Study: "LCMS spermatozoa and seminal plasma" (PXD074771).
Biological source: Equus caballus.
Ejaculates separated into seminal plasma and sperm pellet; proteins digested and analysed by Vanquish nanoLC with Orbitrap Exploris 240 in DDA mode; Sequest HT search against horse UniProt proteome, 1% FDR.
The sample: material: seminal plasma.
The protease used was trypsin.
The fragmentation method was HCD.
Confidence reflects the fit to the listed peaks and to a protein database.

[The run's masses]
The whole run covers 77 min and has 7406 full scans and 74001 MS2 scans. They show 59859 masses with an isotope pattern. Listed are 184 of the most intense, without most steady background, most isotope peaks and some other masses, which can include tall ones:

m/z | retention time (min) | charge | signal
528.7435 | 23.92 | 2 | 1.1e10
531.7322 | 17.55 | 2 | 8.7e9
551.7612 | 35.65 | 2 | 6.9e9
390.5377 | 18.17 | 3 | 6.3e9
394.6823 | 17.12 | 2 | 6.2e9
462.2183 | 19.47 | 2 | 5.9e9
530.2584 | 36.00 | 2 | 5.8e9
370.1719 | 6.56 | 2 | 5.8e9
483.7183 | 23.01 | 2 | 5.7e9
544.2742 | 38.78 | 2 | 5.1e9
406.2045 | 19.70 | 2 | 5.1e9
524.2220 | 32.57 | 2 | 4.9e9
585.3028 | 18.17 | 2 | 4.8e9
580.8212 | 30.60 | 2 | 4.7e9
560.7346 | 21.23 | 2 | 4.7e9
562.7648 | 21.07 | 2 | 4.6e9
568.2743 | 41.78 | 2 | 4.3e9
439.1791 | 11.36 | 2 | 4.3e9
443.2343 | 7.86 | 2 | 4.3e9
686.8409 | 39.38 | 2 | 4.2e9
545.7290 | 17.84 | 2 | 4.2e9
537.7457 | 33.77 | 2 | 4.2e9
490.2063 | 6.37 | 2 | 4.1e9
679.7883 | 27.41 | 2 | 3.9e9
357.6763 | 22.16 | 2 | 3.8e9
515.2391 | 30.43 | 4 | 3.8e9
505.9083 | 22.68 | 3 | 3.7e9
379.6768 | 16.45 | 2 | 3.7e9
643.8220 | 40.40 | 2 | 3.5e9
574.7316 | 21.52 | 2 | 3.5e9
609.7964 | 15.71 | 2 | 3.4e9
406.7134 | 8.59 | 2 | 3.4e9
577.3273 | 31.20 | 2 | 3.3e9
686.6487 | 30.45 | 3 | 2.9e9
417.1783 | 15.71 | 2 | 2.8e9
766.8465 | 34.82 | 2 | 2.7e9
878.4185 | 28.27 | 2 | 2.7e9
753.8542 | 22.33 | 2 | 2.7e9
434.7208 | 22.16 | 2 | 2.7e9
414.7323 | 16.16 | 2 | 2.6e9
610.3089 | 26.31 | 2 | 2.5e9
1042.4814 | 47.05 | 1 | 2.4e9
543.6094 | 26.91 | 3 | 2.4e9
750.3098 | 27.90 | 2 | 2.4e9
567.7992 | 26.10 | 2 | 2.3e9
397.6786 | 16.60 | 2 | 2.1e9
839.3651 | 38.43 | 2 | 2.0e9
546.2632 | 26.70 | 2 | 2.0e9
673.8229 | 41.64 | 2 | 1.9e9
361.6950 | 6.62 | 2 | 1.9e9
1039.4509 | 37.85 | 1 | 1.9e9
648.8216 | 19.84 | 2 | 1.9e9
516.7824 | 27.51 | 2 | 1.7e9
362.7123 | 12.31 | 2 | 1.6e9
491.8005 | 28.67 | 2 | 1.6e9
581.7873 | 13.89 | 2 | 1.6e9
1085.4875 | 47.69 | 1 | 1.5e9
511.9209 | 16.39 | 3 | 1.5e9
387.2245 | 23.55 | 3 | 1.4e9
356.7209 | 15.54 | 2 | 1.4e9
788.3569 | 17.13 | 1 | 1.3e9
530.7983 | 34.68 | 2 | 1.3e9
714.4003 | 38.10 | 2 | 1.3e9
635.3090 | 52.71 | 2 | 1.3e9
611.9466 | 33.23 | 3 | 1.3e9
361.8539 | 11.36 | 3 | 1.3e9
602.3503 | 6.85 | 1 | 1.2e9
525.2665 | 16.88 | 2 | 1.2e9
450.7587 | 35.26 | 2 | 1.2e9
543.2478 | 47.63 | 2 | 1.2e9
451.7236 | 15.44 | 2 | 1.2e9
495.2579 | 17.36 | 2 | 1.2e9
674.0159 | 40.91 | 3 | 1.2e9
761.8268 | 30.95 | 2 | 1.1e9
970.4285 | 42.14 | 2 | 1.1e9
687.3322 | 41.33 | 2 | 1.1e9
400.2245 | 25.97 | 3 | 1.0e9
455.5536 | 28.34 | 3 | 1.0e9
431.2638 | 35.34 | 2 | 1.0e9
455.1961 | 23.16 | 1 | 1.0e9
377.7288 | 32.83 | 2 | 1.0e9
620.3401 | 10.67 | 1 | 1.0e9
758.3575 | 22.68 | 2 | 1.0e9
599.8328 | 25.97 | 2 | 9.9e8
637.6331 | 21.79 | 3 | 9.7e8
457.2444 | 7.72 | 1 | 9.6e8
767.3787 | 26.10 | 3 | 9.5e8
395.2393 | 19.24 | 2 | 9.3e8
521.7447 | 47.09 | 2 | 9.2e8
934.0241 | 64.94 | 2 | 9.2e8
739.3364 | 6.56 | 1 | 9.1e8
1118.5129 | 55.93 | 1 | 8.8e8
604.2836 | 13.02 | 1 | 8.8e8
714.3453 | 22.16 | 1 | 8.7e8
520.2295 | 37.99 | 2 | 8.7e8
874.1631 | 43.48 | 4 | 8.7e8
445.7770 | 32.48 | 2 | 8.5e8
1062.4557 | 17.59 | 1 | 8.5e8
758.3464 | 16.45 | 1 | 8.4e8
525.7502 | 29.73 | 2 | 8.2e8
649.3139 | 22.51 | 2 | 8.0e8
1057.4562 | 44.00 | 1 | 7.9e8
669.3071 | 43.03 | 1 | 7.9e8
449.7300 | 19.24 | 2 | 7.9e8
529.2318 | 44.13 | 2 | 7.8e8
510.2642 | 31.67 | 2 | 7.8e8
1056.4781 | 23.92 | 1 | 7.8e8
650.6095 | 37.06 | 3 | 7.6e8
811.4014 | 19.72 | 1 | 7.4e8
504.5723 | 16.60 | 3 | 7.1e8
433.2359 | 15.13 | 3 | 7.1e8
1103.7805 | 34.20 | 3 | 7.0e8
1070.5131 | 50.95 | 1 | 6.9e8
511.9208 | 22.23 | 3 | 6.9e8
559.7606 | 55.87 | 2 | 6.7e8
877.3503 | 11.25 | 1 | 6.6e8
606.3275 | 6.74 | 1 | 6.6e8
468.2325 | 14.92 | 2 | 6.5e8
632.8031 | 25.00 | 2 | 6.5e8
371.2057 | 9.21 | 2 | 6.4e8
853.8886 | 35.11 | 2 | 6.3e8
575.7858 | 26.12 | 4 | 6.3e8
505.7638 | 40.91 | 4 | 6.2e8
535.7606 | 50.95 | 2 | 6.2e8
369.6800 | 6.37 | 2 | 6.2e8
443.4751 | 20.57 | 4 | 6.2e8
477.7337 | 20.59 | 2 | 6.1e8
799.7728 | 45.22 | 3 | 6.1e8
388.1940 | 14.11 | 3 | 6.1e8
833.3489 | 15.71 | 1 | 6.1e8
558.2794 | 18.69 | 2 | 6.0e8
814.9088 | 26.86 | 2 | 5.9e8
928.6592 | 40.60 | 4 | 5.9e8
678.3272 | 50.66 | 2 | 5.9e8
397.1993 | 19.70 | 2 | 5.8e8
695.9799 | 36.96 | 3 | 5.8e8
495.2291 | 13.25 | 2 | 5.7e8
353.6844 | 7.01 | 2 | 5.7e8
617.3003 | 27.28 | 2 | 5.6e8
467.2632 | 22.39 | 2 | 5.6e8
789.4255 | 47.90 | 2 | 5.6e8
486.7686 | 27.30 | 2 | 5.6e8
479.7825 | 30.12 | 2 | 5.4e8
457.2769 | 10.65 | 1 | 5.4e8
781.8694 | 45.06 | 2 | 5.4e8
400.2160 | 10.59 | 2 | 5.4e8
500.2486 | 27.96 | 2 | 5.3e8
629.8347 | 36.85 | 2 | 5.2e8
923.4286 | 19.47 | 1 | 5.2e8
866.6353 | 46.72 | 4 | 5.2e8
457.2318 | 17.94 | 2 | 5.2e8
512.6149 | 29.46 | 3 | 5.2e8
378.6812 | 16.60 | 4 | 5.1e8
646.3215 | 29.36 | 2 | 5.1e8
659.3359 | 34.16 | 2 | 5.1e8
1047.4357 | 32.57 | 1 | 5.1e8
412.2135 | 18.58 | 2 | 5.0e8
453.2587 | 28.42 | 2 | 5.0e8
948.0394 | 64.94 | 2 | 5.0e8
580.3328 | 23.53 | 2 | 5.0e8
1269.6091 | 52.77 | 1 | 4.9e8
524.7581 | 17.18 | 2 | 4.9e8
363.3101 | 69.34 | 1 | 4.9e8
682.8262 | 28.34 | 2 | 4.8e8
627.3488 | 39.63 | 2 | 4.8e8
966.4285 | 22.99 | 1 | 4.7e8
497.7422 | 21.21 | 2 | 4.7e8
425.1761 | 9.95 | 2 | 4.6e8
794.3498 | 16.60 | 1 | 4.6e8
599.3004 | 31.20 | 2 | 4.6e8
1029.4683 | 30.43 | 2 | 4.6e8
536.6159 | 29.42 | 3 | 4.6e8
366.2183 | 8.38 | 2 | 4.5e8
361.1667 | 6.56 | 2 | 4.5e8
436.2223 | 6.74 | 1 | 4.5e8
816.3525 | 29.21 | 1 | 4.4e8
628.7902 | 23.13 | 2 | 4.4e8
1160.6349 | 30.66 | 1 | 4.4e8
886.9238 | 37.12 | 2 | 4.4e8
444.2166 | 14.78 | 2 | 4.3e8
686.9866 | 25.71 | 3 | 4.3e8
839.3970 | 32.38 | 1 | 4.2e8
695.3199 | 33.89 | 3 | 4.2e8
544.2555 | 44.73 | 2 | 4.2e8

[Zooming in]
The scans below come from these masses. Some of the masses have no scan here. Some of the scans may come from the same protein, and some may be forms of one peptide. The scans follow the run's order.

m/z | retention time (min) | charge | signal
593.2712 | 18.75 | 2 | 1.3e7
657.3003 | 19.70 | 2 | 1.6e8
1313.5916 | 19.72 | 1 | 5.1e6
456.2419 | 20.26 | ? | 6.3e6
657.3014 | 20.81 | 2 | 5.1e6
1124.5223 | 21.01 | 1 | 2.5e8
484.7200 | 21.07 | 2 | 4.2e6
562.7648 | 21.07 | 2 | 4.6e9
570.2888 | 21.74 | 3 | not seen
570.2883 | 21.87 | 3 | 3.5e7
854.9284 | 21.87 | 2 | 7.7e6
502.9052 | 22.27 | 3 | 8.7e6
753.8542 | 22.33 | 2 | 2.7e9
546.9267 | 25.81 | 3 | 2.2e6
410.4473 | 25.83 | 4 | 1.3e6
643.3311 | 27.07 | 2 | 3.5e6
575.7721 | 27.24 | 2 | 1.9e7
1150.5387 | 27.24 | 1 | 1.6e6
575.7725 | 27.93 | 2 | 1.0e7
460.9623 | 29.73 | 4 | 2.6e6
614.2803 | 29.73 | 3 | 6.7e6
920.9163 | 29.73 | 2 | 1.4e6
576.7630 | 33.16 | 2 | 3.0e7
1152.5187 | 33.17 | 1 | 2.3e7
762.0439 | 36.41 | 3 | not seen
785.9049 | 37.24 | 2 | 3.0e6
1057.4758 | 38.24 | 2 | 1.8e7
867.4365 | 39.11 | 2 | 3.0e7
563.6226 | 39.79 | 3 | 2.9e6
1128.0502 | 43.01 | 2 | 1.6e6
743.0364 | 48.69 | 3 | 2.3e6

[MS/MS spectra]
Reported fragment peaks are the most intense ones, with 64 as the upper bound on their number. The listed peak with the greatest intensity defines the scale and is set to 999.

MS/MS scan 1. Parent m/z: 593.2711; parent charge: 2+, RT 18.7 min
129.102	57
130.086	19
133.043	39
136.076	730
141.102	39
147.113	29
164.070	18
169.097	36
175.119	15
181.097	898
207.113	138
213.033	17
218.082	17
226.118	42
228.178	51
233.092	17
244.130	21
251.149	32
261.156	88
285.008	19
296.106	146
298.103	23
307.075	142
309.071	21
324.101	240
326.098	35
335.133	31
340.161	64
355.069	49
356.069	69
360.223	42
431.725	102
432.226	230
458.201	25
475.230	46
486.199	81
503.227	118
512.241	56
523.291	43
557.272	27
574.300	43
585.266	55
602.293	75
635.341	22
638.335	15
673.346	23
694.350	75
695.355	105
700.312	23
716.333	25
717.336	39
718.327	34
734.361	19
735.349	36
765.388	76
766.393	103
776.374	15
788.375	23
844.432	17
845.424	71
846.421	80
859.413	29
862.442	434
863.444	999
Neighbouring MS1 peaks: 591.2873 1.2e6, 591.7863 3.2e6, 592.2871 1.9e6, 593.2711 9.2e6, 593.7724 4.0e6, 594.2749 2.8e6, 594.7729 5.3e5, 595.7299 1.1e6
Plausible peptides: {"YC(cam)PAGNYVNK": "99%"}
Protein: Cysteine-rich secretory protein 3 (CRISP3, O19010)
Fragment ions: {"y1-H2O": 129.102, "y1-NH3": 130.086, "imm(C(cam))": 133.043, "imm(Y)": 136.076, "y1": 147.113, "int(PAG)": 226.118, "y2-NH3": 244.130, "y2": 261.156, "a2": 296.106, "b2": 324.101, "int(GNY)": 335.133, "int(PAGN)": 340.161, "y3": 360.223, "y8++": 431.725, "y9-NH3++": 503.227, "y4": 523.291, "int(PAGNYV)": 602.293, "y6": 694.350, "y7": 765.388, "y8": 862.442}

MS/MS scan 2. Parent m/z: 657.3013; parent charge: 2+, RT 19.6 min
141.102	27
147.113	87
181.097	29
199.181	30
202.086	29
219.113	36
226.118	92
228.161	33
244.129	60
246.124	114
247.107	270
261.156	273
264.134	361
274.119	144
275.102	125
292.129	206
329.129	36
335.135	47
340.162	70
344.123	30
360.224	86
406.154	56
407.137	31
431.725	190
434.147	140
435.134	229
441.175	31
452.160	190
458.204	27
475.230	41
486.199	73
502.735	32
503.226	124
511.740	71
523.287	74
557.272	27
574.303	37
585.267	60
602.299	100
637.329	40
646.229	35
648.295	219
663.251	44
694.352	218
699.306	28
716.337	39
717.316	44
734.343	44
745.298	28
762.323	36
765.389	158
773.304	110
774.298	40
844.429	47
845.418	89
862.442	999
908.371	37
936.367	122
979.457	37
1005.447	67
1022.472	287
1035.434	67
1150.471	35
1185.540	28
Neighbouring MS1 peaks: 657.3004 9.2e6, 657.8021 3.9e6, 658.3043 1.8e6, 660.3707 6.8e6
Compared with scan 1, this peptide measures about 128.06 Da heavier. The peaks in common include scan 1's y1, y2, y3, y4, y6, y7, y8 and y8++. Shifted by that mass: scan 1's b2 to 452.160 (b3 here).
Plausible peptides: {"QYC(cam)PAGNYVNK": "99%"}
Protein: Cysteine-rich secretory protein 3 (CRISP3, O19010)
Fragment ions: {"y1": 147.113, "int(PAG)": 226.118, "y2-NH3": 244.129, "y2": 261.156, "a2": 264.134, "b2-H2O": 274.119, "b2-NH3": 275.102, "b2": 292.129, "int(C(cam)PA)": 329.129, "int(GNY)": 335.135, "int(PAGN)": 340.162, "y3": 360.224, "y8++": 431.725, "b3-H2O": 434.147, "b3-NH3": 435.134, "b3": 452.160, "y9-NH3++": 503.226, "y9++": 511.740, "y4": 523.287, "y5": 637.329, "precursor-H2O++": 648.295, "y6": 694.352, "y7": 765.389, "b7-H2O": 773.304, "y8-NH3": 845.418, "y8": 862.442, "b8-H2O": 936.367, "y9-NH3": 1005.447, "y9": 1022.472, "b9-H2O": 1035.434, "b10-NH3": 1150.471, "y10": 1185.540}

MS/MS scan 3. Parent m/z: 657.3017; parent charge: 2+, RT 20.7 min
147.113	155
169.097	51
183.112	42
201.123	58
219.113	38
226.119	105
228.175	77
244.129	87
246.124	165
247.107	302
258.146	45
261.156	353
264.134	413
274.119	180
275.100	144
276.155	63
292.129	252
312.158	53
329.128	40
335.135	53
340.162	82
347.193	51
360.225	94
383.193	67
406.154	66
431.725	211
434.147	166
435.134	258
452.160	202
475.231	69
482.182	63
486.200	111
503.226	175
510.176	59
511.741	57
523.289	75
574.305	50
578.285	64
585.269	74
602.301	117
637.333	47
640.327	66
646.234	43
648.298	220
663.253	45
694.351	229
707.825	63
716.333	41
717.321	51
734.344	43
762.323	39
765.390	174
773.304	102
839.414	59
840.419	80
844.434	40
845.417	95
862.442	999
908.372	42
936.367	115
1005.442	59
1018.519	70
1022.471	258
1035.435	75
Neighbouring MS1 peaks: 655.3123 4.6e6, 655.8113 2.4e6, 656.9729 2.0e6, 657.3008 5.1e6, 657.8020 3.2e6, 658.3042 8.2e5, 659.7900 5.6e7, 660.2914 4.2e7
The same precursor as scan 2. Shared peaks include that scan's y4, y5, y6, y7, y8, y8++, y9 and y9++.
Plausible peptides: {"QYC(cam)PAGNYVNK": "99%"}
Protein: Cysteine-rich secretory protein 3 (CRISP3, O19010)
Fragment ions: {"y1": 147.113, "int(PA)": 169.097, "int(PAG)": 226.119, "y2-NH3": 244.129, "y2": 261.156, "a2": 264.134, "b2-H2O": 274.119, "b2-NH3": 275.100, "b2": 292.129, "int(C(cam)PA)": 329.128, "int(GNY)": 335.135, "int(PAGN)": 340.162, "y3": 360.225, "y8++": 431.725, "b3-H2O": 434.147, "b3-NH3": 435.134, "b3": 452.160, "y9-NH3++": 503.226, "y9++": 511.741, "y4": 523.289, "y5": 637.333, "precursor-H2O++": 648.298, "y6": 694.351, "y7": 765.390, "b7-H2O": 773.304, "y8-NH3": 845.417, "y8": 862.442, "b8-H2O": 936.367, "y9-NH3": 1005.442, "y9": 1022.471, "b9-H2O": 1035.435}

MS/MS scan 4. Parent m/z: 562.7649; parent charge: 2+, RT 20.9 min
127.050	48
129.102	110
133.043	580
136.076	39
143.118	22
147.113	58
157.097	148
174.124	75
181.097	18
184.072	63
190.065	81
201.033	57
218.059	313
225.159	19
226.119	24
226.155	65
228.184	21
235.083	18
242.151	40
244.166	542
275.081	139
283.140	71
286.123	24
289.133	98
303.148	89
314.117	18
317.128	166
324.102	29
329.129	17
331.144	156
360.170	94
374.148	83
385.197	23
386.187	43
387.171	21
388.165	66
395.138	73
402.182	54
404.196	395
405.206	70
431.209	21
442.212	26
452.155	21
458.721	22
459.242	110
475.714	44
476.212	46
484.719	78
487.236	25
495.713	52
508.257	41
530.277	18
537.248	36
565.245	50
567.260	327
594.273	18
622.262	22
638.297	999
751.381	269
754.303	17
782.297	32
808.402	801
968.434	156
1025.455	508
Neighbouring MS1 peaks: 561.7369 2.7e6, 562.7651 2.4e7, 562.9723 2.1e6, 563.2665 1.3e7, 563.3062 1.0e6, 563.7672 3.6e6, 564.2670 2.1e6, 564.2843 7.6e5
Plausible peptides: {"VGC(cam)GIAYC(cam)PK": "99%"}
Protein: Cysteine-rich secretory protein 3 (CRISP3, O19010)
Fragment ions: {"a2": 129.102, "imm(C(cam))": 133.043, "imm(Y)": 136.076, "y1": 147.113, "b2": 157.097, "int(GC(cam)-CO)": 190.065, "int(GC(cam))": 218.059, "y2-H2O": 226.155, "int(GIA)": 242.151, "y2": 244.166, "int(GC(cam)G)": 275.081, "a3": 289.133, "b3": 317.128, "int(YC(cam))": 324.102, "int(C(cam)GI)": 331.144, "b4": 374.148, "y3-H2O": 386.187, "y3-NH3": 387.171, "int(GC(cam)GI)": 388.165, "int(AYC(cam))": 395.138, "int(C(cam)GIA)": 402.182, "y3": 404.196, "a5": 459.242, "y8-NH3++": 476.212, "y8++": 484.719, "b5": 487.236, "y4": 567.260, "y5": 638.297, "y6": 751.381, "y7": 808.402, "y8": 968.434, "y9": 1025.455}

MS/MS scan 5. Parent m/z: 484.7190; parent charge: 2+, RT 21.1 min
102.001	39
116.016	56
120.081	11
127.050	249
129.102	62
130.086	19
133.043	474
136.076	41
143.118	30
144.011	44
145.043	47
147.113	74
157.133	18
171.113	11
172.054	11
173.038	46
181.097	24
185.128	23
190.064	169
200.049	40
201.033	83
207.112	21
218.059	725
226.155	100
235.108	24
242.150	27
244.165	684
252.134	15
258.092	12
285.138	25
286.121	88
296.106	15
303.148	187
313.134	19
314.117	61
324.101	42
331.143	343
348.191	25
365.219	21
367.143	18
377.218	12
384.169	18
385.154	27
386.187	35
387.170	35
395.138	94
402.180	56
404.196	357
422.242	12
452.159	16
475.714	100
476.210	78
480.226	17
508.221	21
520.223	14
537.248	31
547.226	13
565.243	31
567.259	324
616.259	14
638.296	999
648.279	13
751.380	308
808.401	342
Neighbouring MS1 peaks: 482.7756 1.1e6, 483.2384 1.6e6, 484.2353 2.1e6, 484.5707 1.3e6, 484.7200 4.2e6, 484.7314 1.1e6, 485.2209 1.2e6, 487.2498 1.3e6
Compared with scan 4, the neutral mass is about 156.09 Da lighter. The two peak together, so the shorter may have broken off the longer in the ion source. Recurring here: scan 4's y1, y2, y3, y4, y5, y6 and y7. Moved by the same mass: that scan's b4 to 218.059 (b2 here), b5 to 331.143 (b3 here).
Plausible peptides: {"C(cam)GIAYC(cam)PK": "99%"}
Protein: Cysteine-rich secretory protein 3 (CRISP3, O19010)
Fragment ions: {"y1-H2O": 129.102, "y1-NH3": 130.086, "a1": 133.043, "imm(Y)": 136.076, "int(GI-CO)": 143.118, "y1": 147.113, "int(IA-CO)": 157.133, "int(GI)": 171.113, "int(IA)": 185.128, "a2": 190.064, "b2-H2O": 200.049, "int(AY-CO)": 207.112, "b2": 218.059, "y2-H2O": 226.155, "int(AY)": 235.108, "int(GIA)": 242.150, "y2": 244.165, "int(C(cam)P)": 258.092, "int(YC(cam)-CO)": 296.106, "a3": 303.148, "b3-H2O": 313.134, "int(YC(cam))": 324.101, "b3": 331.143, "int(IAY)": 348.191, "b4-H2O": 384.169, "y3-H2O": 386.187, "y3-NH3": 387.170, "int(AYC(cam))": 395.138, "b4": 402.180, "y3": 404.196, "precursor-H2O++": 475.714, "precursor-NH3++": 476.210, "int(IAYC(cam))": 508.221, "a5": 537.248, "b5": 565.243, "y4": 567.259, "y5": 638.296, "y6": 751.380, "y7": 808.401}

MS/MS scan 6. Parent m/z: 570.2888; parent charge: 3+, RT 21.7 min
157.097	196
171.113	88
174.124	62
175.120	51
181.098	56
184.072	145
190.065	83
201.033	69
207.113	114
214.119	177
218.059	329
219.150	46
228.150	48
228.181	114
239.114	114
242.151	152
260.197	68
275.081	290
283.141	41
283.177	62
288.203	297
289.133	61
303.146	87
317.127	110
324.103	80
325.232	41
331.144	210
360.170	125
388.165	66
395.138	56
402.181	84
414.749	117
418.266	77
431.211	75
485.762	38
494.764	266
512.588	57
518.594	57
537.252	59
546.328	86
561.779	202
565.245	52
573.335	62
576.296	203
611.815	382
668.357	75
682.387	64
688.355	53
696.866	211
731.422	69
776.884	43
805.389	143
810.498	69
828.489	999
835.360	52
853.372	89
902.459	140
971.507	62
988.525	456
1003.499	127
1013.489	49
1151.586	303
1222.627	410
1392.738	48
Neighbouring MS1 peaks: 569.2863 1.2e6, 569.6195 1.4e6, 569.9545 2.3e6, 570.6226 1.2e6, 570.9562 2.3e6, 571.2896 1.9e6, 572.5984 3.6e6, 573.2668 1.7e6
Against scan 4, this peptide measures about 584.33 Da heavier. The peaks in common include scan 4's b2 and b3. Moved by the same mass: scan 4's y2 to 828.489 (y7 here), y3 to 988.525 (y8 here), y4 to 1151.586 (y9 here), y5 to 1222.627 (y10 here), y7 to 1392.738 (y12 here).
Plausible peptides: {"VGC(cam)GIAYC(cam)PK(cam)QGTLK": "75%"}
Protein: Cysteine-rich secretory protein 3 (CRISP3, O19010), if the peptide is right
Fragment ions: {"b2": 157.097, "int(GI)": 171.113, "int(GC(cam)-CO)": 190.065, "int(GC(cam))": 218.059, "int(GIA)": 242.151, "y2": 260.197, "int(GC(cam)G)": 275.081, "int(PK(cam))": 283.177, "a3": 289.133, "b3": 317.127, "int(YC(cam))": 324.103, "int(C(cam)GI)": 331.144, "int(GC(cam)GI)": 388.165, "int(AYC(cam))": 395.138, "int(C(cam)GIA)": 402.181, "y7++": 414.749, "y4": 418.266, "y8-H2O++": 485.762, "y8++": 494.764, "y5": 546.328, "y9++": 576.296, "y10++": 611.815, "y11++": 668.357, "int(PK(cam)QGTL)": 682.387, "y12-NH3++": 688.355, "y12++": 696.866, "y13++": 776.884, "y14++": 805.389, "y7": 828.489, "y8-NH3": 971.507, "y8": 988.525, "y9": 1151.586, "y10": 1222.627, "y12": 1392.738}

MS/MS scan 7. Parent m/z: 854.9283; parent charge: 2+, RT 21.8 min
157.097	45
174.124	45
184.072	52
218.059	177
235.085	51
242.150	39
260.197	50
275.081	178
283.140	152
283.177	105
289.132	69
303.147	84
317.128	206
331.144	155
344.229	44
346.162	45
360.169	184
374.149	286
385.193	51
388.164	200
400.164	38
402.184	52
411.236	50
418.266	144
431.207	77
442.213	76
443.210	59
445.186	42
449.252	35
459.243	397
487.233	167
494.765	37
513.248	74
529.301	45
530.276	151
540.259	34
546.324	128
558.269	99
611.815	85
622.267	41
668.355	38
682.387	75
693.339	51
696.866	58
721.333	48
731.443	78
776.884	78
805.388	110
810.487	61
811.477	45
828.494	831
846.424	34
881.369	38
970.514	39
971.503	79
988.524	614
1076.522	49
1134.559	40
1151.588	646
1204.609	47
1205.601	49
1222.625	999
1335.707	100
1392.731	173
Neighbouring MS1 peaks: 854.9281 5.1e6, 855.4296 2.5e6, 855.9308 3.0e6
Against scan 4, the neutral mass is about 584.33 Da heavier. Recurring here: scan 4's b2, b3, b4 and b5. Shifted by that mass: that scan's y1 to 731.443 (y6 here), y2 to 828.494 (y7 here), y3 to 988.524 (y8 here), y4 to 1151.588 (y9 here), y5 to 1222.625 (y10 here).
Plausible peptides: {"VGC(cam)GIAYC(cam)PK(cam)QGTLK": "90%"}
Protein: Cysteine-rich secretory protein 3 (CRISP3, O19010)
Fragment ions: {"b2": 157.097, "int(GC(cam))": 218.059, "int(GIA)": 242.150, "y2": 260.197, "int(GC(cam)G)": 275.081, "int(PK(cam))": 283.177, "a3": 289.132, "b3": 317.128, "int(C(cam)GI)": 331.144, "b4": 374.149, "int(GC(cam)GI)": 388.164, "int(C(cam)GIA)": 402.184, "int(PK(cam)Q)": 411.236, "y4": 418.266, "int(C(cam)PK(cam))": 443.210, "b5": 487.233, "y8++": 494.765, "y5-NH3": 529.301, "a6": 530.276, "b6-H2O": 540.259, "y5": 546.324, "b6": 558.269, "y10++": 611.815, "y11++": 668.355, "int(PK(cam)QGTL)": 682.387, "a7": 693.339, "y12++": 696.866, "b7": 721.333, "y6": 731.443, "y13++": 776.884, "y14++": 805.388, "y7-H2O": 810.487, "y7": 828.494, "b8": 881.369, "y8-H2O": 970.514, "y8-NH3": 971.503, "y8": 988.524, "y9-NH3": 1134.559, "y9": 1151.588, "y10-H2O": 1204.609, "y10-NH3": 1205.601, "y10": 1222.625, "y11": 1335.707, "y12": 1392.731}

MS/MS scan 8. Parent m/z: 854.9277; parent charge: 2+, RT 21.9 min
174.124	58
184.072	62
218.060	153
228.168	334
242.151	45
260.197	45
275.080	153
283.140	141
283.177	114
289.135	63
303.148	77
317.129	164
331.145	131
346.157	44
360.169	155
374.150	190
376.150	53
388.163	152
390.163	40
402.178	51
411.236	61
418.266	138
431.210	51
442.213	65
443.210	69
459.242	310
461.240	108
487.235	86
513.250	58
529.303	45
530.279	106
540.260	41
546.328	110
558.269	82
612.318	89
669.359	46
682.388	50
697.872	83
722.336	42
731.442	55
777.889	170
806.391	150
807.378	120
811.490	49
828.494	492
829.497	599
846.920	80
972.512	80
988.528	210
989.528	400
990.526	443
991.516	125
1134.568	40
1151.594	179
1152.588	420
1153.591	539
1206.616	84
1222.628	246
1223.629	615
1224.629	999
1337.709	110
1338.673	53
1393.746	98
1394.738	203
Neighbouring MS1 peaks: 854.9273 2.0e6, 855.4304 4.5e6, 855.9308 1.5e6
Same precursor as scan 7 and at about the same time. The peaks in common include that scan's y2, y4, y5, y6, y7, y8, y9 and y10.
Plausible peptides: {"VGC(cam)GIAYC(cam)PK(cam)QGTLK": "90%"}
Protein: Cysteine-rich secretory protein 3 (CRISP3, O19010)
Fragment ions: {"int(GIA)": 242.151, "y2": 260.197, "int(GC(cam)G)": 275.080, "a3": 289.135, "b3": 317.129, "int(C(cam)GI)": 331.145, "a4": 346.157, "b4": 374.150, "int(GC(cam)GI)": 388.163, "int(C(cam)GIA)": 402.178, "int(PK(cam)Q)": 411.236, "y4": 418.266, "int(C(cam)PK(cam))": 443.210, "a5": 459.242, "b5": 487.235, "y5-NH3": 529.303, "a6": 530.279, "b6-H2O": 540.260, "y5": 546.328, "b6": 558.269, "int(PK(cam)QGTL)": 682.388, "y6": 731.442, "y7": 828.494, "y8": 988.528, "y9-NH3": 1134.568, "y9": 1151.594, "y10": 1222.628}

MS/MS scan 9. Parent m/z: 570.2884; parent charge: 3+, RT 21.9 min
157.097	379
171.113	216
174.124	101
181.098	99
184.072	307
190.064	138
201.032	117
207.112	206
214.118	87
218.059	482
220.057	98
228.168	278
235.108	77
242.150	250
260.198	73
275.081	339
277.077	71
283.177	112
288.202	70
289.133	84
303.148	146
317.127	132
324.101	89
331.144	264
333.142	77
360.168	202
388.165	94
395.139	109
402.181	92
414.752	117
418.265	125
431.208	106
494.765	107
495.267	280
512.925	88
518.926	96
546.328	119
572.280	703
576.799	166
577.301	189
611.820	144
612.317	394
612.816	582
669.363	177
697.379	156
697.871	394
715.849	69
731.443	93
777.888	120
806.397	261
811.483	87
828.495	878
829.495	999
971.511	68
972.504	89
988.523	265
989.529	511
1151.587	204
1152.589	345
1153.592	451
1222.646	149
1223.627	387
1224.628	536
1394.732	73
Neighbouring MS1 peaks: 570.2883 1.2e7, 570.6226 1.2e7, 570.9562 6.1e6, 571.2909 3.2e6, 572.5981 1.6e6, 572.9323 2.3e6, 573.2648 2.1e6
Same neutral mass as scan 7, at another charge and at about the same time. The peaks in common include scan 7's y5, y6, y7, y8, y8++, y9, y10 and y10++.
Plausible peptides: {"VGC(cam)GIAYC(cam)PK(cam)QGTLK": "90%"}
Protein: Cysteine-rich secretory protein 3 (CRISP3, O19010)
Fragment ions: {"b2": 157.097, "int(GIA)": 242.150, "y2": 260.198, "int(GC(cam)G)": 275.081, "a3": 289.133, "b3": 317.127, "int(C(cam)GI)": 331.144, "int(GC(cam)GI)": 388.165, "int(AYC(cam))": 395.139, "int(C(cam)GIA)": 402.181, "y7++": 414.752, "y4": 418.265, "y8++": 494.765, "y5": 546.328, "y10++": 611.820, "y6": 731.443, "y7": 828.495, "y8-NH3": 971.511, "y8": 988.523, "y9": 1151.587, "y10": 1222.646}

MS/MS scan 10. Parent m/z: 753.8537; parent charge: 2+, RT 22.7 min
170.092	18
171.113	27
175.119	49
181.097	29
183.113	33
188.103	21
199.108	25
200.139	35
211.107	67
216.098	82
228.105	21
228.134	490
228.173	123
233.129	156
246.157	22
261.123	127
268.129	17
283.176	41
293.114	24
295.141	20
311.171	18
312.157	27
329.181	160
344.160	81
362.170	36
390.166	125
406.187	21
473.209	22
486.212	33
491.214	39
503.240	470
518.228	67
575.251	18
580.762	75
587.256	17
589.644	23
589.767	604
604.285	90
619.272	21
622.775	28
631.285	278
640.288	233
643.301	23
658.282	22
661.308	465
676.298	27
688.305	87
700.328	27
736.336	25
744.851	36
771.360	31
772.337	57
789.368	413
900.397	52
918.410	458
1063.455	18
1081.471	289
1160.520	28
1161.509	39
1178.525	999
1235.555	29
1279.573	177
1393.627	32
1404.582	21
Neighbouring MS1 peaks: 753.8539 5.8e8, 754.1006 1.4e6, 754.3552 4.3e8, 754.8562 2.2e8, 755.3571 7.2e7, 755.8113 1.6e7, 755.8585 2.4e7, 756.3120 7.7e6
Plausible peptides: {"INTPYEQGTPC(cam)AR": "99%"}
Protein: Cysteine-rich secretory protein 3 (CRISP3, O19010)
Fragment ions: {"int(TP-CO)": 171.113, "y1": 175.119, "int(TP-H2O)": 181.097, "int(NT-CO)": 188.103, "int(TP)": 199.108, "a2": 200.139, "b2-NH3": 211.107, "int(NT)": 216.098, "b2": 228.134, "int(PY-CO)": 233.129, "y2": 246.157, "int(PY)": 261.123, "int(YE)": 293.114, "b3-H2O": 311.171, "b3-NH3": 312.157, "b3": 329.181, "int(TPY-H2O)": 344.160, "int(TPY)": 362.170, "int(PYE)": 390.166, "y3": 406.187, "y4-NH3": 486.212, "int(TPYE)": 491.214, "y4": 503.240, "int(PYEQ)": 518.228, "y10-H2O++": 580.762, "y5-NH3": 587.256, "y10++": 589.767, "y5": 604.285, "y11-H2O++": 631.285, "y11++": 640.288, "y6-H2O": 643.301, "y6": 661.308, "int(PYEQGT)": 676.298, "y12-H2O++": 688.305, "b6-H2O": 700.328, "precursor-H2O++": 744.851, "y7-H2O": 771.360, "y7-NH3": 772.337, "y7": 789.368, "y8-H2O": 900.397, "y8": 918.410, "y9-H2O": 1063.455, "y9": 1081.471, "y10-H2O": 1160.520, "y10-NH3": 1161.509, "y10": 1178.525, "y11": 1279.573, "y12": 1393.627}

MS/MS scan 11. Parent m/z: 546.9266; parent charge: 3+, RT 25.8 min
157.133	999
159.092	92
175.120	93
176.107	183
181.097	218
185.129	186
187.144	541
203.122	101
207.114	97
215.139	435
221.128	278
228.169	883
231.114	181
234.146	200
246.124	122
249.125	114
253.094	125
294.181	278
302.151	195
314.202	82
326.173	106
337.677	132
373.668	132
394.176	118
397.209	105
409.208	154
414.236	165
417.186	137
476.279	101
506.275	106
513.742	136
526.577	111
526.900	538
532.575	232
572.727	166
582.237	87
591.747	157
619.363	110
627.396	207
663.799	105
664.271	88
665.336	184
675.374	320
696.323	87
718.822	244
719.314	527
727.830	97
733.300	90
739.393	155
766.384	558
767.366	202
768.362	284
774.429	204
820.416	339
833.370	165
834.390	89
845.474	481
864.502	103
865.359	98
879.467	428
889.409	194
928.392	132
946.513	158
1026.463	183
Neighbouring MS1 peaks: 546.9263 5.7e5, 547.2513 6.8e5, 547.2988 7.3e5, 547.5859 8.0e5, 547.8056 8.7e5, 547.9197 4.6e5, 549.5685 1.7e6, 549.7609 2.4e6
Plausible peptides: {"AIQNWHDEVHDFK": "99%"}
Protein: Cysteine-rich secretory protein 3 (CRISP3, O19010)
Fragment ions: {"a2": 157.133, "imm(W)": 159.092, "b2": 185.129, "y2": 294.181, "y3": 409.208, "y8++": 513.742, "y10++": 663.799, "y11-H2O++": 718.822, "y11-NH3++": 719.314, "y11++": 727.830, "y7": 889.409, "y8": 1026.463}

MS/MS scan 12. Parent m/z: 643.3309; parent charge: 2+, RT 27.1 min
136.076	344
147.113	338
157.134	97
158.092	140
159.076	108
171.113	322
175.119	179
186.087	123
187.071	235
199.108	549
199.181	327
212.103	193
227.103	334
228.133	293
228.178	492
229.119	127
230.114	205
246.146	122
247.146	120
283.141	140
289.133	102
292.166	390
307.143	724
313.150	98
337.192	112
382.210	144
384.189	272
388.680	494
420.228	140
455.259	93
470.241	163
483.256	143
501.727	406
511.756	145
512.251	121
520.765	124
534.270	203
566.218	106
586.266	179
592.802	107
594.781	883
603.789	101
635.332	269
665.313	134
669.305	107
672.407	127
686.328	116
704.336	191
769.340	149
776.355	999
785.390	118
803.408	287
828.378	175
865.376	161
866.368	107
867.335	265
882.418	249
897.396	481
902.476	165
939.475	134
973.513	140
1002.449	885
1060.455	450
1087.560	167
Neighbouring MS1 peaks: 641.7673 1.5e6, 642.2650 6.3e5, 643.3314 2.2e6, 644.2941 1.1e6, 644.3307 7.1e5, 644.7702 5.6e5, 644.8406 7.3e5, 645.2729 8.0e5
Plausible peptides: {"TPNAVVGHYTQV": "99%"}
Protein: Cysteine-rich secretory protein 3 (CRISP3, O19010)
Fragment ions: {"imm(Y)": 136.076, "a2": 171.113, "b2": 199.108, "y2-H2O": 228.133, "y2-NH3": 229.119, "y2": 246.146, "int(PNA)": 283.141, "b3": 313.150, "int(PNAV)": 382.210, "b4": 384.189, "a5": 455.259, "b9++": 470.241, "b5": 483.256, "b10-H2O++": 511.756, "b10-NH3++": 512.251, "b10++": 520.765, "y11++": 592.802, "y6-H2O": 686.328, "y6": 704.336, "y7-H2O": 785.390, "y7": 803.408, "y8": 902.476, "b9": 939.475, "y9": 973.513, "y10": 1087.560}

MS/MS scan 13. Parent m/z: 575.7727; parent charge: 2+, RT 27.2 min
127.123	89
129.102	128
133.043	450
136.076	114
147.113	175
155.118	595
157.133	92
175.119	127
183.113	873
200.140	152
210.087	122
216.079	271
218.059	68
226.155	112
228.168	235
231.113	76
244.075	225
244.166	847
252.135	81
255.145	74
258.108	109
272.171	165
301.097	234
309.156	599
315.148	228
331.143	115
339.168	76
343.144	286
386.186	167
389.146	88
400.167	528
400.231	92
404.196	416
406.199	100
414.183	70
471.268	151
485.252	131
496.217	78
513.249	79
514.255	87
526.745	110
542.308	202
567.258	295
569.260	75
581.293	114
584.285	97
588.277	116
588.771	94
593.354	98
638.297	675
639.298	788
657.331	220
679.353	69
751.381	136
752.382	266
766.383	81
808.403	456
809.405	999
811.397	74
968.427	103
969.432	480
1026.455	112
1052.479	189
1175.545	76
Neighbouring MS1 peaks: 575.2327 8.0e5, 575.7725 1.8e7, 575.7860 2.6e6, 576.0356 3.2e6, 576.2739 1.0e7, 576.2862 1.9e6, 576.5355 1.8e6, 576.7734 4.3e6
Relative to scan 4, the neutral mass is about 26.02 Da heavier. The peaks in common include scan 4's y1, y2, y3, y4, y5, y6, y7 and y8. Shifted by that mass: that scan's b2 to 183.113, b3 to 343.144, b4 to 400.167, b5 to 513.249.
Plausible peptides: {"(+26)-VGC(cam)GIAYC(cam)PK": "90%"}
Protein: Cysteine-rich secretory protein 3 (CRISP3, O19010)
Fragment ions: {"y1-H2O": 129.102, "imm(C(cam))": 133.043, "imm(Y)": 136.076, "y1": 147.113, "a2": 155.118, "b2": 183.113, "int(GC(cam))": 218.059, "y2-H2O": 226.155, "y2": 244.166, "a3": 315.148, "int(C(cam)GI)": 331.143, "b3": 343.144, "y3-H2O": 386.186, "b4": 400.167, "y3": 404.196, "a5": 485.252, "b5": 513.249, "y4": 567.258, "b6": 584.285, "y5": 638.297, "y6": 751.381, "y7": 808.403, "y8": 968.427}

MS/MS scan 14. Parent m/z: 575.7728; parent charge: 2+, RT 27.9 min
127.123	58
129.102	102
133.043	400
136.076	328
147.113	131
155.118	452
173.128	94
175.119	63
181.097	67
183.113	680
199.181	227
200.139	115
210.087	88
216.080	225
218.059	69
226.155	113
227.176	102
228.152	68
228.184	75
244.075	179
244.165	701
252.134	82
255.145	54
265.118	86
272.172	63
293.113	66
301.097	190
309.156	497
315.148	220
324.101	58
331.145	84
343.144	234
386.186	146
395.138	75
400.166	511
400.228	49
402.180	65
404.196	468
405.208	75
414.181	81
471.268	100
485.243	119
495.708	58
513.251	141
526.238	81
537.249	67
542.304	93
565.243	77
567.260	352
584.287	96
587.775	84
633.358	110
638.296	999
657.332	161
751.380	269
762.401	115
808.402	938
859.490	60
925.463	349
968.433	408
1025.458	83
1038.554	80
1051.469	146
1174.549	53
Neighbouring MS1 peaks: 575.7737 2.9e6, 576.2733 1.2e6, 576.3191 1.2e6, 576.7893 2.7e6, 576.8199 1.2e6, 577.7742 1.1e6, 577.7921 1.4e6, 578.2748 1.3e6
Same precursor as scan 13. Shared peaks include scan 13's y1, y2, y3, y4, y5, y6, y7 and y8.
Plausible peptides: {"(+26)-VGC(cam)GIAYC(cam)PK": "80%"}
Protein: Cysteine-rich secretory protein 3 (CRISP3, O19010), if the peptide is right
Fragment ions: {"y1-H2O": 129.102, "imm(C(cam))": 133.043, "imm(Y)": 136.076, "y1": 147.113, "a2": 155.118, "b2": 183.113, "int(GC(cam))": 218.059, "y2-H2O": 226.155, "y2": 244.165, "a3": 315.148, "int(YC(cam))": 324.101, "int(C(cam)GI)": 331.145, "b3": 343.144, "y3-H2O": 386.186, "int(AYC(cam))": 395.138, "b4": 400.166, "int(C(cam)GIA)": 402.180, "y3": 404.196, "b5": 513.251, "y4": 567.260, "b6": 584.287, "y5": 638.296, "y6": 751.380, "y7": 808.402, "y8": 968.433, "y9": 1025.458}

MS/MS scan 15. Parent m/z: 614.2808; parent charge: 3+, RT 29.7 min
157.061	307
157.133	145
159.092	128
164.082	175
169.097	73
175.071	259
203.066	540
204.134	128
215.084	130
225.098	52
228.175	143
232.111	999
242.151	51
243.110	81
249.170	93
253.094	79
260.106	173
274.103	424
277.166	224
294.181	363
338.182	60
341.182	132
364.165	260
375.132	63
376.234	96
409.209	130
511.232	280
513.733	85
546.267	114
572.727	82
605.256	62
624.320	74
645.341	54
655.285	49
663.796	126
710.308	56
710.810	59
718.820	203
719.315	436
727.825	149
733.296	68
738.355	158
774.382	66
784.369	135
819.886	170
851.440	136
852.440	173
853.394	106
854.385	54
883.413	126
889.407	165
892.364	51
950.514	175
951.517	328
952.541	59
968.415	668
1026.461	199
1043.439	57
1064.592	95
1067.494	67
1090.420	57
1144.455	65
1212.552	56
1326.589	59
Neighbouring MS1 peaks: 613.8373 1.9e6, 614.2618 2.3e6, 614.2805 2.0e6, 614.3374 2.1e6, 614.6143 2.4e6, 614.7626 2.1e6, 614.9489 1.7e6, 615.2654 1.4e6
Relative to scan 11, the neutral mass is about 202.06 Da heavier. Recurring here: that scan's y2, y3, y7, y8, y8++, y10++ and y11++.
Plausible peptides: {"SDAIQNWHDEVHDFK": "99%"}
Protein: Cysteine-rich secretory protein 3 (CRISP3, O19010)
Fragment ions: {"imm(W)": 159.092, "a2": 175.071, "b2": 203.066, "b3": 274.103, "y2": 294.181, "y3": 409.209, "y8++": 513.733, "y4": 546.267, "y5": 645.341, "y10-NH3++": 655.285, "y10++": 663.796, "y11-H2O++": 718.820, "y11-NH3++": 719.315, "y11++": 727.825, "y6": 774.382, "y12++": 784.369, "y13++": 819.886, "y7": 889.407, "y8": 1026.461, "y9": 1212.552, "y10": 1326.589}

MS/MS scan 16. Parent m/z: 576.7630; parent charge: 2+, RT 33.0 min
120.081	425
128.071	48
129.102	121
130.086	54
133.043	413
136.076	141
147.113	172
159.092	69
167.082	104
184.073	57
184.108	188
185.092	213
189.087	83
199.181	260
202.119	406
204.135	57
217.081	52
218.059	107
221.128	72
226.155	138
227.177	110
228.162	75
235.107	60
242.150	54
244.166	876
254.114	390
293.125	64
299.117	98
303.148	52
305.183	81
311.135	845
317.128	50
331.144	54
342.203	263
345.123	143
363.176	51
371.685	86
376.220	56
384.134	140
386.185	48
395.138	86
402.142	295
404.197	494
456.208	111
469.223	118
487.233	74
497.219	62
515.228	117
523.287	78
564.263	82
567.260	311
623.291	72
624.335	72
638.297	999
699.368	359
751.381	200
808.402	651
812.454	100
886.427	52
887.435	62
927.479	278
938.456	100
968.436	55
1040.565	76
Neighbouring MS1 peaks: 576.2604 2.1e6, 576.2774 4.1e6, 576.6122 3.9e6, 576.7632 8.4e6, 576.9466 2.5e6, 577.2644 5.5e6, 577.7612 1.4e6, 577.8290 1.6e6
Relative to scan 4, this peptide measures about 28.00 Da heavier. Recurring here: that scan's y1, y2, y3, y4, y5, y6, y7 and y8. Moved by the same mass: scan 4's b2 to 185.092, b3 to 345.123, b4 to 402.142, b5 to 515.228.
Plausible peptides: {"(fo)-VGC(cam)GIAYC(cam)PK": "85%"}
Protein: Cysteine-rich secretory protein 3 (CRISP3, O19010)
Fragment ions: {"b1": 128.071, "y1-H2O": 129.102, "y1-NH3": 130.086, "imm(C(cam))": 133.043, "imm(Y)": 136.076, "y1": 147.113, "b2-H2O": 167.082, "b2": 185.092, "int(GC(cam))": 218.059, "y2-H2O": 226.155, "int(AY)": 235.107, "int(GIA)": 242.150, "y2": 244.166, "y5-NH3++": 311.135, "a3": 317.128, "int(C(cam)GI)": 331.144, "b3": 345.123, "b4-H2O": 384.134, "y3-H2O": 386.185, "int(AYC(cam))": 395.138, "b4": 402.142, "y3": 404.197, "a5": 487.233, "b5-H2O": 497.219, "b5": 515.228, "y4": 567.260, "y5": 638.297, "y6": 751.381, "y7": 808.402, "y8": 968.436}

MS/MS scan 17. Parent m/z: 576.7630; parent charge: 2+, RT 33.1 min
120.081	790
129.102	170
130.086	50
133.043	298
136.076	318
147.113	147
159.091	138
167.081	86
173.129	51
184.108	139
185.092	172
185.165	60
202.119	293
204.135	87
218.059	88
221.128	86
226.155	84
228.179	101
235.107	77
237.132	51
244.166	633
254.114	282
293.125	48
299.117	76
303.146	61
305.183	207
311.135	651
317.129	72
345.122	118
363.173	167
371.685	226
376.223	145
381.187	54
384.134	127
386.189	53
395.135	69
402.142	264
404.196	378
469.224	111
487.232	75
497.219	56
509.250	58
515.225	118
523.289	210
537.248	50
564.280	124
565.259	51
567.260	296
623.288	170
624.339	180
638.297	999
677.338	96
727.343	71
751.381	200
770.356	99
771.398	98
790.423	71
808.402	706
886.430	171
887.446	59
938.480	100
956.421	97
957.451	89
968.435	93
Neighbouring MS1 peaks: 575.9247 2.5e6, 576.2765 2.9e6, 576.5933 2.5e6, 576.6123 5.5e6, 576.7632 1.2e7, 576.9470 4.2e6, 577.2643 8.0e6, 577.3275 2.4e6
The same precursor as scan 16 and at about the same time. Shared peaks include that scan's y1, y2, y3, y4, y5, y6, y7 and y8.
Plausible peptides: {"(fo)-VGC(cam)GIAYC(cam)PK": "85%"}
Protein: Cysteine-rich secretory protein 3 (CRISP3, O19010)
Fragment ions: {"y1-H2O": 129.102, "y1-NH3": 130.086, "imm(C(cam))": 133.043, "imm(Y)": 136.076, "y1": 147.113, "b2-H2O": 167.081, "b2": 185.092, "int(GC(cam))": 218.059, "y2-H2O": 226.155, "int(AY)": 235.107, "y2": 244.166, "y5-NH3++": 311.135, "a3": 317.129, "b3": 345.122, "b4-H2O": 384.134, "y3-H2O": 386.189, "int(AYC(cam))": 395.135, "b4": 402.142, "y3": 404.196, "a5": 487.232, "b5-H2O": 497.219, "b5": 515.225, "y4": 567.260, "y5": 638.297, "y6": 751.381, "y7": 808.402, "y8": 968.435}

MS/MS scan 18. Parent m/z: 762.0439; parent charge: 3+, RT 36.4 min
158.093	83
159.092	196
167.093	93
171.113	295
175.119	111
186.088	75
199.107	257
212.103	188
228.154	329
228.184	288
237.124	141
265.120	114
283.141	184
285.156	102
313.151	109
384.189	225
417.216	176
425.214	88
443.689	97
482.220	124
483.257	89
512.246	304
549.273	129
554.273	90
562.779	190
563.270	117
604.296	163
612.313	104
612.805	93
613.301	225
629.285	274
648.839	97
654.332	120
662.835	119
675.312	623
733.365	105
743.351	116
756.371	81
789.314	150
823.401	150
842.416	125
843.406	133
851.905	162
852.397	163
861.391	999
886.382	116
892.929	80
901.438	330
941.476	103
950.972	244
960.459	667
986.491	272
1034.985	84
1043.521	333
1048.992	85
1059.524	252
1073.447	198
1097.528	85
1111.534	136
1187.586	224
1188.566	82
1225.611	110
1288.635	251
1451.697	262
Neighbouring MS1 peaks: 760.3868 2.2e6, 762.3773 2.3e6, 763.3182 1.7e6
Compared with scan 12, this peptide measures about 998.46 Da heavier. The peaks in common include scan 12's b2, b3, b4 and b5.
Plausible peptides: {"TPNAVVGH(cam)YTQVVWYSSYR": "90%"}
Protein: Cysteine-rich secretory protein 3 (CRISP3, O19010)
Fragment ions: {"y1-NH3": 158.093, "imm(W)": 159.092, "a2": 171.113, "y1": 175.119, "int(NA)": 186.088, "b2": 199.107, "int(PN)": 212.103, "int(YT-CO)": 237.124, "int(YT)": 265.120, "int(PNA)": 283.141, "a3": 285.156, "b3": 313.151, "b4": 384.189, "b8++": 417.216, "y3": 425.214, "b5": 483.257, "y4": 512.246, "b10++": 549.273, "b11-H2O++": 604.296, "b11++": 613.301, "b12++": 662.835, "y5": 675.312, "precursor-NH3+++": 756.371, "y12++": 823.401, "y13++": 851.905, "y6": 861.391, "y14-NH3++": 892.929, "y14++": 901.438, "y15++": 950.972, "y7": 960.459, "y16++": 986.491, "y17++": 1043.521, "y8": 1059.524, "y9": 1187.586, "y10": 1288.635, "y11": 1451.697}

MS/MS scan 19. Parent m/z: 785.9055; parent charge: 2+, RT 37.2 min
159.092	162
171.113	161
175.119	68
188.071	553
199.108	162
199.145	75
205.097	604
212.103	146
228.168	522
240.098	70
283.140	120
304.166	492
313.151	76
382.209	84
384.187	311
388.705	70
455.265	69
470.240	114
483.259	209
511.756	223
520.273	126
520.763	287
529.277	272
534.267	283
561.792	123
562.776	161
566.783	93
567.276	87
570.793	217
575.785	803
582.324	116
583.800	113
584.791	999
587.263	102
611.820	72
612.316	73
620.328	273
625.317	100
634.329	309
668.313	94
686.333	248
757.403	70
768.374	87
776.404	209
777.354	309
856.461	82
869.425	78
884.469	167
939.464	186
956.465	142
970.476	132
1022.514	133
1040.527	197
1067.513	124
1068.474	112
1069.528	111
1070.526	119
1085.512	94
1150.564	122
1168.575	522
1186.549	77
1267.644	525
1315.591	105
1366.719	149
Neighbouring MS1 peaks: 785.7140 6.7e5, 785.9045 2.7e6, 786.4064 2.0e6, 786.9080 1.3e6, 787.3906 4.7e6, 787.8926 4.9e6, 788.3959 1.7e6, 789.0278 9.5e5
Compared with scan 12, this peptide measures about 285.15 Da heavier. The peaks in common include scan 12's b2, b3, b4, b5, b9, b9++ and b10++.
Plausible peptides: {"TPNAVVGHYTQVVW": "99%"}
Protein: Cysteine-rich secretory protein 3 (CRISP3, O19010)
Fragment ions: {"imm(W)": 159.092, "a2": 171.113, "b2": 199.108, "int(VV)": 199.145, "y1": 205.097, "int(PN)": 212.103, "int(PNA)": 283.140, "y2": 304.166, "b3": 313.151, "int(PNAV)": 382.209, "b4": 384.187, "b8++": 388.705, "a5": 455.265, "b9++": 470.240, "b5": 483.259, "b10-H2O++": 511.756, "b10++": 520.763, "b11-H2O++": 575.785, "b6": 582.324, "b11++": 584.791, "b12-H2O++": 625.317, "b12++": 634.329, "b8": 776.404, "b9": 939.464, "b10-H2O": 1022.514, "b10": 1040.527, "b11-H2O": 1150.564, "b11": 1168.575, "b12": 1267.644, "b13": 1366.719}

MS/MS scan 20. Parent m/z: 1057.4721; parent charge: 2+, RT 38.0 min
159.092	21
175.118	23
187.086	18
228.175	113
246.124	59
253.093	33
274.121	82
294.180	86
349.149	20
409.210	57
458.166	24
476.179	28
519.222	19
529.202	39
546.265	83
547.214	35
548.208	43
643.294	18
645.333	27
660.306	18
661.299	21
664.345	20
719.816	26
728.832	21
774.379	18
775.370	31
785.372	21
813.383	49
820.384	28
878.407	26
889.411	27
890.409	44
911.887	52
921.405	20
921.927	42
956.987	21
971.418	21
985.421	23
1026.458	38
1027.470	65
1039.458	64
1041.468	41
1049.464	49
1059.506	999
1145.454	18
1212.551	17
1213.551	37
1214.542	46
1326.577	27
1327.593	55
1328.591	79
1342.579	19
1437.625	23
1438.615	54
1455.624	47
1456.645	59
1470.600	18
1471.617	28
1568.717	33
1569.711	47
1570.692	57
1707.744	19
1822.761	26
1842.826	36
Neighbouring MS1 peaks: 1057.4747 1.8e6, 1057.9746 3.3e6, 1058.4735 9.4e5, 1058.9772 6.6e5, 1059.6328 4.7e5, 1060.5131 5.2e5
Compared with scan 15, this peptide measures about 273.11 Da heavier. The peaks in common include that scan's y3, y4, y5, y6, y7, y8, y9 and y10. Shifted by that mass: that scan's b2 to 476.179 (b4 here), b3 to 547.214 (b5 here).
Plausible peptides: {"SWSDAIQNWHDEVHDFK": "99%"}
Protein: Cysteine-rich secretory protein 3 (CRISP3, O19010)
Fragment ions: {"imm(W)": 159.092, "a2": 246.124, "b2": 274.121, "y2": 294.180, "y3": 409.210, "b4-H2O": 458.166, "b4": 476.179, "a5": 519.222, "b5-H2O": 529.202, "y4": 546.265, "b5": 547.214, "y5": 645.333, "b6": 660.306, "y6": 774.379, "y12-H2O++": 775.370, "y7": 889.411, "y8": 1026.458, "y9": 1212.551, "y10": 1326.577, "y11-NH3": 1437.625}

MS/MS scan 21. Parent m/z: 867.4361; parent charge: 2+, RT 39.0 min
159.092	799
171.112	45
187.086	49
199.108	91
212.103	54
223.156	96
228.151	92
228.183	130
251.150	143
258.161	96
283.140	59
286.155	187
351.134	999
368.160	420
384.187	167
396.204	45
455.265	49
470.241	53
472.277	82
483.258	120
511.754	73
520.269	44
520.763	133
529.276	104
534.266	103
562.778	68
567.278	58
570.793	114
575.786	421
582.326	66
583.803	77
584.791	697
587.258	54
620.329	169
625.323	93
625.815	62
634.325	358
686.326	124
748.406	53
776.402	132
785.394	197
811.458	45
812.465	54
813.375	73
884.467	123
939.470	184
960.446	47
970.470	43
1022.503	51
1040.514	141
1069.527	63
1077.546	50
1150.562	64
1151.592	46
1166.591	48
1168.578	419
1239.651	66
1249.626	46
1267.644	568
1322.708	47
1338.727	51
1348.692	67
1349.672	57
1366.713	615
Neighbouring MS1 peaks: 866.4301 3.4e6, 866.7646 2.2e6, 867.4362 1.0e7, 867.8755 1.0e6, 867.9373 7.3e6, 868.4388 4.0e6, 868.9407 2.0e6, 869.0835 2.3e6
Against scan 19, this peptide measures about 163.06 Da heavier. Shared peaks include that scan's b9++, b10, b10++, b11, b11++, b12, b12++ and b13. Moved by the same mass: scan 19's y1 to 368.160 (y2 here).
Plausible peptides: {"TPNAVVGHYTQVVWY": "99%"}
Protein: Cysteine-rich secretory protein 3 (CRISP3, O19010)
Fragment ions: {"imm(W)": 159.092, "a2": 171.112, "b2": 199.108, "int(PN)": 212.103, "int(VW-CO)": 258.161, "int(PNA)": 283.140, "int(VW)": 286.155, "y2": 368.160, "b4": 384.187, "a5": 455.265, "b9++": 470.241, "b5": 483.258, "b10-H2O++": 511.754, "b10++": 520.763, "b11-H2O++": 575.786, "b6": 582.326, "b11++": 584.791, "b12-H2O++": 625.323, "b12-NH3++": 625.815, "b12++": 634.325, "a8": 748.406, "b8": 776.402, "b9": 939.470, "b10-H2O": 1022.503, "b10": 1040.514, "b11-H2O": 1150.562, "b11": 1168.578, "a12": 1239.651, "b12-H2O": 1249.626, "b12": 1267.644, "b13-H2O": 1348.692, "b13-NH3": 1349.672, "b13": 1366.713}

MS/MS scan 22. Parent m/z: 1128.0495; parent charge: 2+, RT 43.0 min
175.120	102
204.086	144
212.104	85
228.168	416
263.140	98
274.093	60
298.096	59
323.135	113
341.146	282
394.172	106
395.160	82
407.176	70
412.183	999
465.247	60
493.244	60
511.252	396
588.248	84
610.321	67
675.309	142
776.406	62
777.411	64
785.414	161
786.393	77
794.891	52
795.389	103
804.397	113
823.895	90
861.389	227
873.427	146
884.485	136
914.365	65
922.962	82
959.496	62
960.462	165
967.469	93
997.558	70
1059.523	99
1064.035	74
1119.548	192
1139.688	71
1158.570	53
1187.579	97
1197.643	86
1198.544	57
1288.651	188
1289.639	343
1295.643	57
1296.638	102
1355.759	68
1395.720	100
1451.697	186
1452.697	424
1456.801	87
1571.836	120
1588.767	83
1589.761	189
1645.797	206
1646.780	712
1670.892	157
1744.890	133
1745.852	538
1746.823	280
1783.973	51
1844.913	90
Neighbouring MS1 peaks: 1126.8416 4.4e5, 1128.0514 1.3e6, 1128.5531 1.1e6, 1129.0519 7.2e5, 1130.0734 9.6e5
Compared with scan 18, this peptide measures about 29.03 Da lighter. Shared peaks include that scan's y1, y5, y6, y7, y8, y9, y10 and y11.
Plausible peptides: {"(fo)-TPNAVVGHYTQVVWYSSYR": "75%", "T(fo)PNAVVGHYTQVVWYSSYR": "10%"}
Protein: Cysteine-rich secretory protein 3 (CRISP3, O19010)
Fragment ions, assuming the first: {"y1": 175.120, "int(PN)": 212.104, "b3-H2O": 323.135, "b3": 341.146, "b4-H2O": 394.172, "b4-NH3": 395.160, "b4": 412.183, "b5-H2O": 493.244, "b5": 511.252, "b6": 610.321, "y5": 675.309, "a8": 776.406, "b8-H2O": 786.393, "y12++": 794.891, "b8": 804.397, "y6": 861.389, "y7": 960.462, "b9": 967.469, "y8": 1059.523, "precursor-NH3++": 1119.548, "y9": 1187.579, "y10": 1288.651, "b12": 1295.643, "y11": 1451.697, "y12": 1588.767, "y13": 1645.797}

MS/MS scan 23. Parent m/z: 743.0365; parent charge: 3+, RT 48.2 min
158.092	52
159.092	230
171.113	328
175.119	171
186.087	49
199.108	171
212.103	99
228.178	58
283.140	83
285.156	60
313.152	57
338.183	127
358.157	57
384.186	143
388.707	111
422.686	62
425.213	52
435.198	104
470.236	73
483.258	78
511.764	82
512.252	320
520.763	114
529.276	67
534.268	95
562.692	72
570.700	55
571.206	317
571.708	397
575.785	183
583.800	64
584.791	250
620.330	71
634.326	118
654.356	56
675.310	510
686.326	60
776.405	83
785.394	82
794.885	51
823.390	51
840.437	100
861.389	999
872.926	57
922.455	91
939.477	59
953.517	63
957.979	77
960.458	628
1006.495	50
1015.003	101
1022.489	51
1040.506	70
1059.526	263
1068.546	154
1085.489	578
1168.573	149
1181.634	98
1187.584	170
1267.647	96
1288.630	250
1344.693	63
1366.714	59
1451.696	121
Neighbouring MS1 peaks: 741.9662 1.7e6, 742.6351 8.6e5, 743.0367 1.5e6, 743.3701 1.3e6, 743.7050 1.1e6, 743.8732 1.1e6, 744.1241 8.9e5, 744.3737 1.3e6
Against scan 18, the neutral mass is about 57.02 Da lighter. Recurring here: scan 18's y4, y5, y6, y7, y8, y9, y10 and y11. Shifted by that mass, divided by the ion's charge: scan 18's b8++ to 388.707, b10++ to 520.763, b11++ to 584.791, b12++ to 634.326, y12++ to 794.885.
Plausible peptides: {"TPNAVVGHYTQVVWYSSYR": "99%"}
Protein: Cysteine-rich secretory protein 3 (CRISP3, O19010)
Fragment ions: {"y1-NH3": 158.092, "imm(W)": 159.092, "a2": 171.113, "y1": 175.119, "int(NA)": 186.087, "b2": 199.108, "int(PN)": 212.103, "int(PNA)": 283.140, "a3": 285.156, "b3": 313.152, "y2": 338.183, "b4": 384.186, "b8++": 388.707, "y6-NH3++": 422.686, "y3": 425.213, "b9++": 470.236, "b5": 483.258, "y4": 512.252, "b10++": 520.763, "b11-H2O++": 575.785, "b11++": 584.791, "b12++": 634.326, "y5": 675.310, "b8": 776.405, "y12++": 794.885, "y13++": 823.390, "y6": 861.389, "y14++": 872.926, "y15++": 922.455, "b9": 939.477, "y16++": 957.979, "y7": 960.458, "y17-NH3++": 1006.495, "y17++": 1015.003, "b10": 1040.506, "y8": 1059.526, "b11": 1168.573, "y9": 1187.584, "b12": 1267.647, "y10": 1288.630, "b13": 1366.714, "y11": 1451.696}

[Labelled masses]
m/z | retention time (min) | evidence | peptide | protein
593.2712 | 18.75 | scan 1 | YC(cam)PAGNYVNK | CRISP3
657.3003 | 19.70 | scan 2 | QYC(cam)PAGNYVNK | CRISP3
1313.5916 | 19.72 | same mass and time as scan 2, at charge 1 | QYC(cam)PAGNYVNK | CRISP3
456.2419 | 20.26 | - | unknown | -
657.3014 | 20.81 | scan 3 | QYC(cam)PAGNYVNK | CRISP3
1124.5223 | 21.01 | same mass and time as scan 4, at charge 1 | VGC(cam)GIAYC(cam)PK | CRISP3
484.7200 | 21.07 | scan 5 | C(cam)GIAYC(cam)PK | CRISP3
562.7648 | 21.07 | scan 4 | VGC(cam)GIAYC(cam)PK | CRISP3
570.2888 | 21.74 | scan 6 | VGC(cam)GIAYC(cam)PK(cam)QGTLK (uncertain) | CRISP3, if the peptide is right
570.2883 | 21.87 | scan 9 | VGC(cam)GIAYC(cam)PK(cam)QGTLK | CRISP3
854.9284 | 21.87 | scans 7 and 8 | VGC(cam)GIAYC(cam)PK(cam)QGTLK | CRISP3
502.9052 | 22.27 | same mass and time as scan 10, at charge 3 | INTPYEQGTPC(cam)AR | CRISP3
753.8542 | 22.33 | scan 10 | INTPYEQGTPC(cam)AR | CRISP3
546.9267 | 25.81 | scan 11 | AIQNWHDEVHDFK | CRISP3
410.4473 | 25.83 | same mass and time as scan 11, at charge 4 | AIQNWHDEVHDFK | CRISP3
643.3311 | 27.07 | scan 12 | TPNAVVGHYTQV | CRISP3
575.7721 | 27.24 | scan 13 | (+26)-VGC(cam)GIAYC(cam)PK | CRISP3
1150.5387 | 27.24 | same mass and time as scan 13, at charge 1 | (+26)-VGC(cam)GIAYC(cam)PK | CRISP3
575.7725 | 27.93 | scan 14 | (+26)-VGC(cam)GIAYC(cam)PK (uncertain) | CRISP3, if the peptide is right
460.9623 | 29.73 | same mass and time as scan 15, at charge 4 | SDAIQNWHDEVHDFK | CRISP3
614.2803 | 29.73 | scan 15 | SDAIQNWHDEVHDFK | CRISP3
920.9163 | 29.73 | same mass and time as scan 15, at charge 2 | SDAIQNWHDEVHDFK | CRISP3
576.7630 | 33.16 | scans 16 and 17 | (fo)-VGC(cam)GIAYC(cam)PK | CRISP3
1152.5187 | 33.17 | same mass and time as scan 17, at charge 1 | (fo)-VGC(cam)GIAYC(cam)PK | CRISP3
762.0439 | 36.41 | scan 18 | TPNAVVGH(cam)YTQVVWYSSYR | CRISP3
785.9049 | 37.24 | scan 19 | TPNAVVGHYTQVVW | CRISP3
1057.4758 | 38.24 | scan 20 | SWSDAIQNWHDEVHDFK | CRISP3
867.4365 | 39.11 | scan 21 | TPNAVVGHYTQVVWY | CRISP3
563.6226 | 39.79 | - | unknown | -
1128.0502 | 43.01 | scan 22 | (fo)-TPNAVVGHYTQVVWYSSYR (site uncertain) | CRISP3
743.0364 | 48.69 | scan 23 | TPNAVVGHYTQVVWYSSYR | CRISP3

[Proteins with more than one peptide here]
- Scans 1, 2, 3, 4, 5, 7, 8, 9, 10, 11, 12, 13, 15, 16, 17, 18, 19, 20, 21, 22 and 23: 13 peptides of Cysteine-rich secretory protein 3 (CRISP3, O19010). These scans cover residues 108-124, 131-164 and 170-193 of its 245 residues. Scans 6 and 14 may belong here too.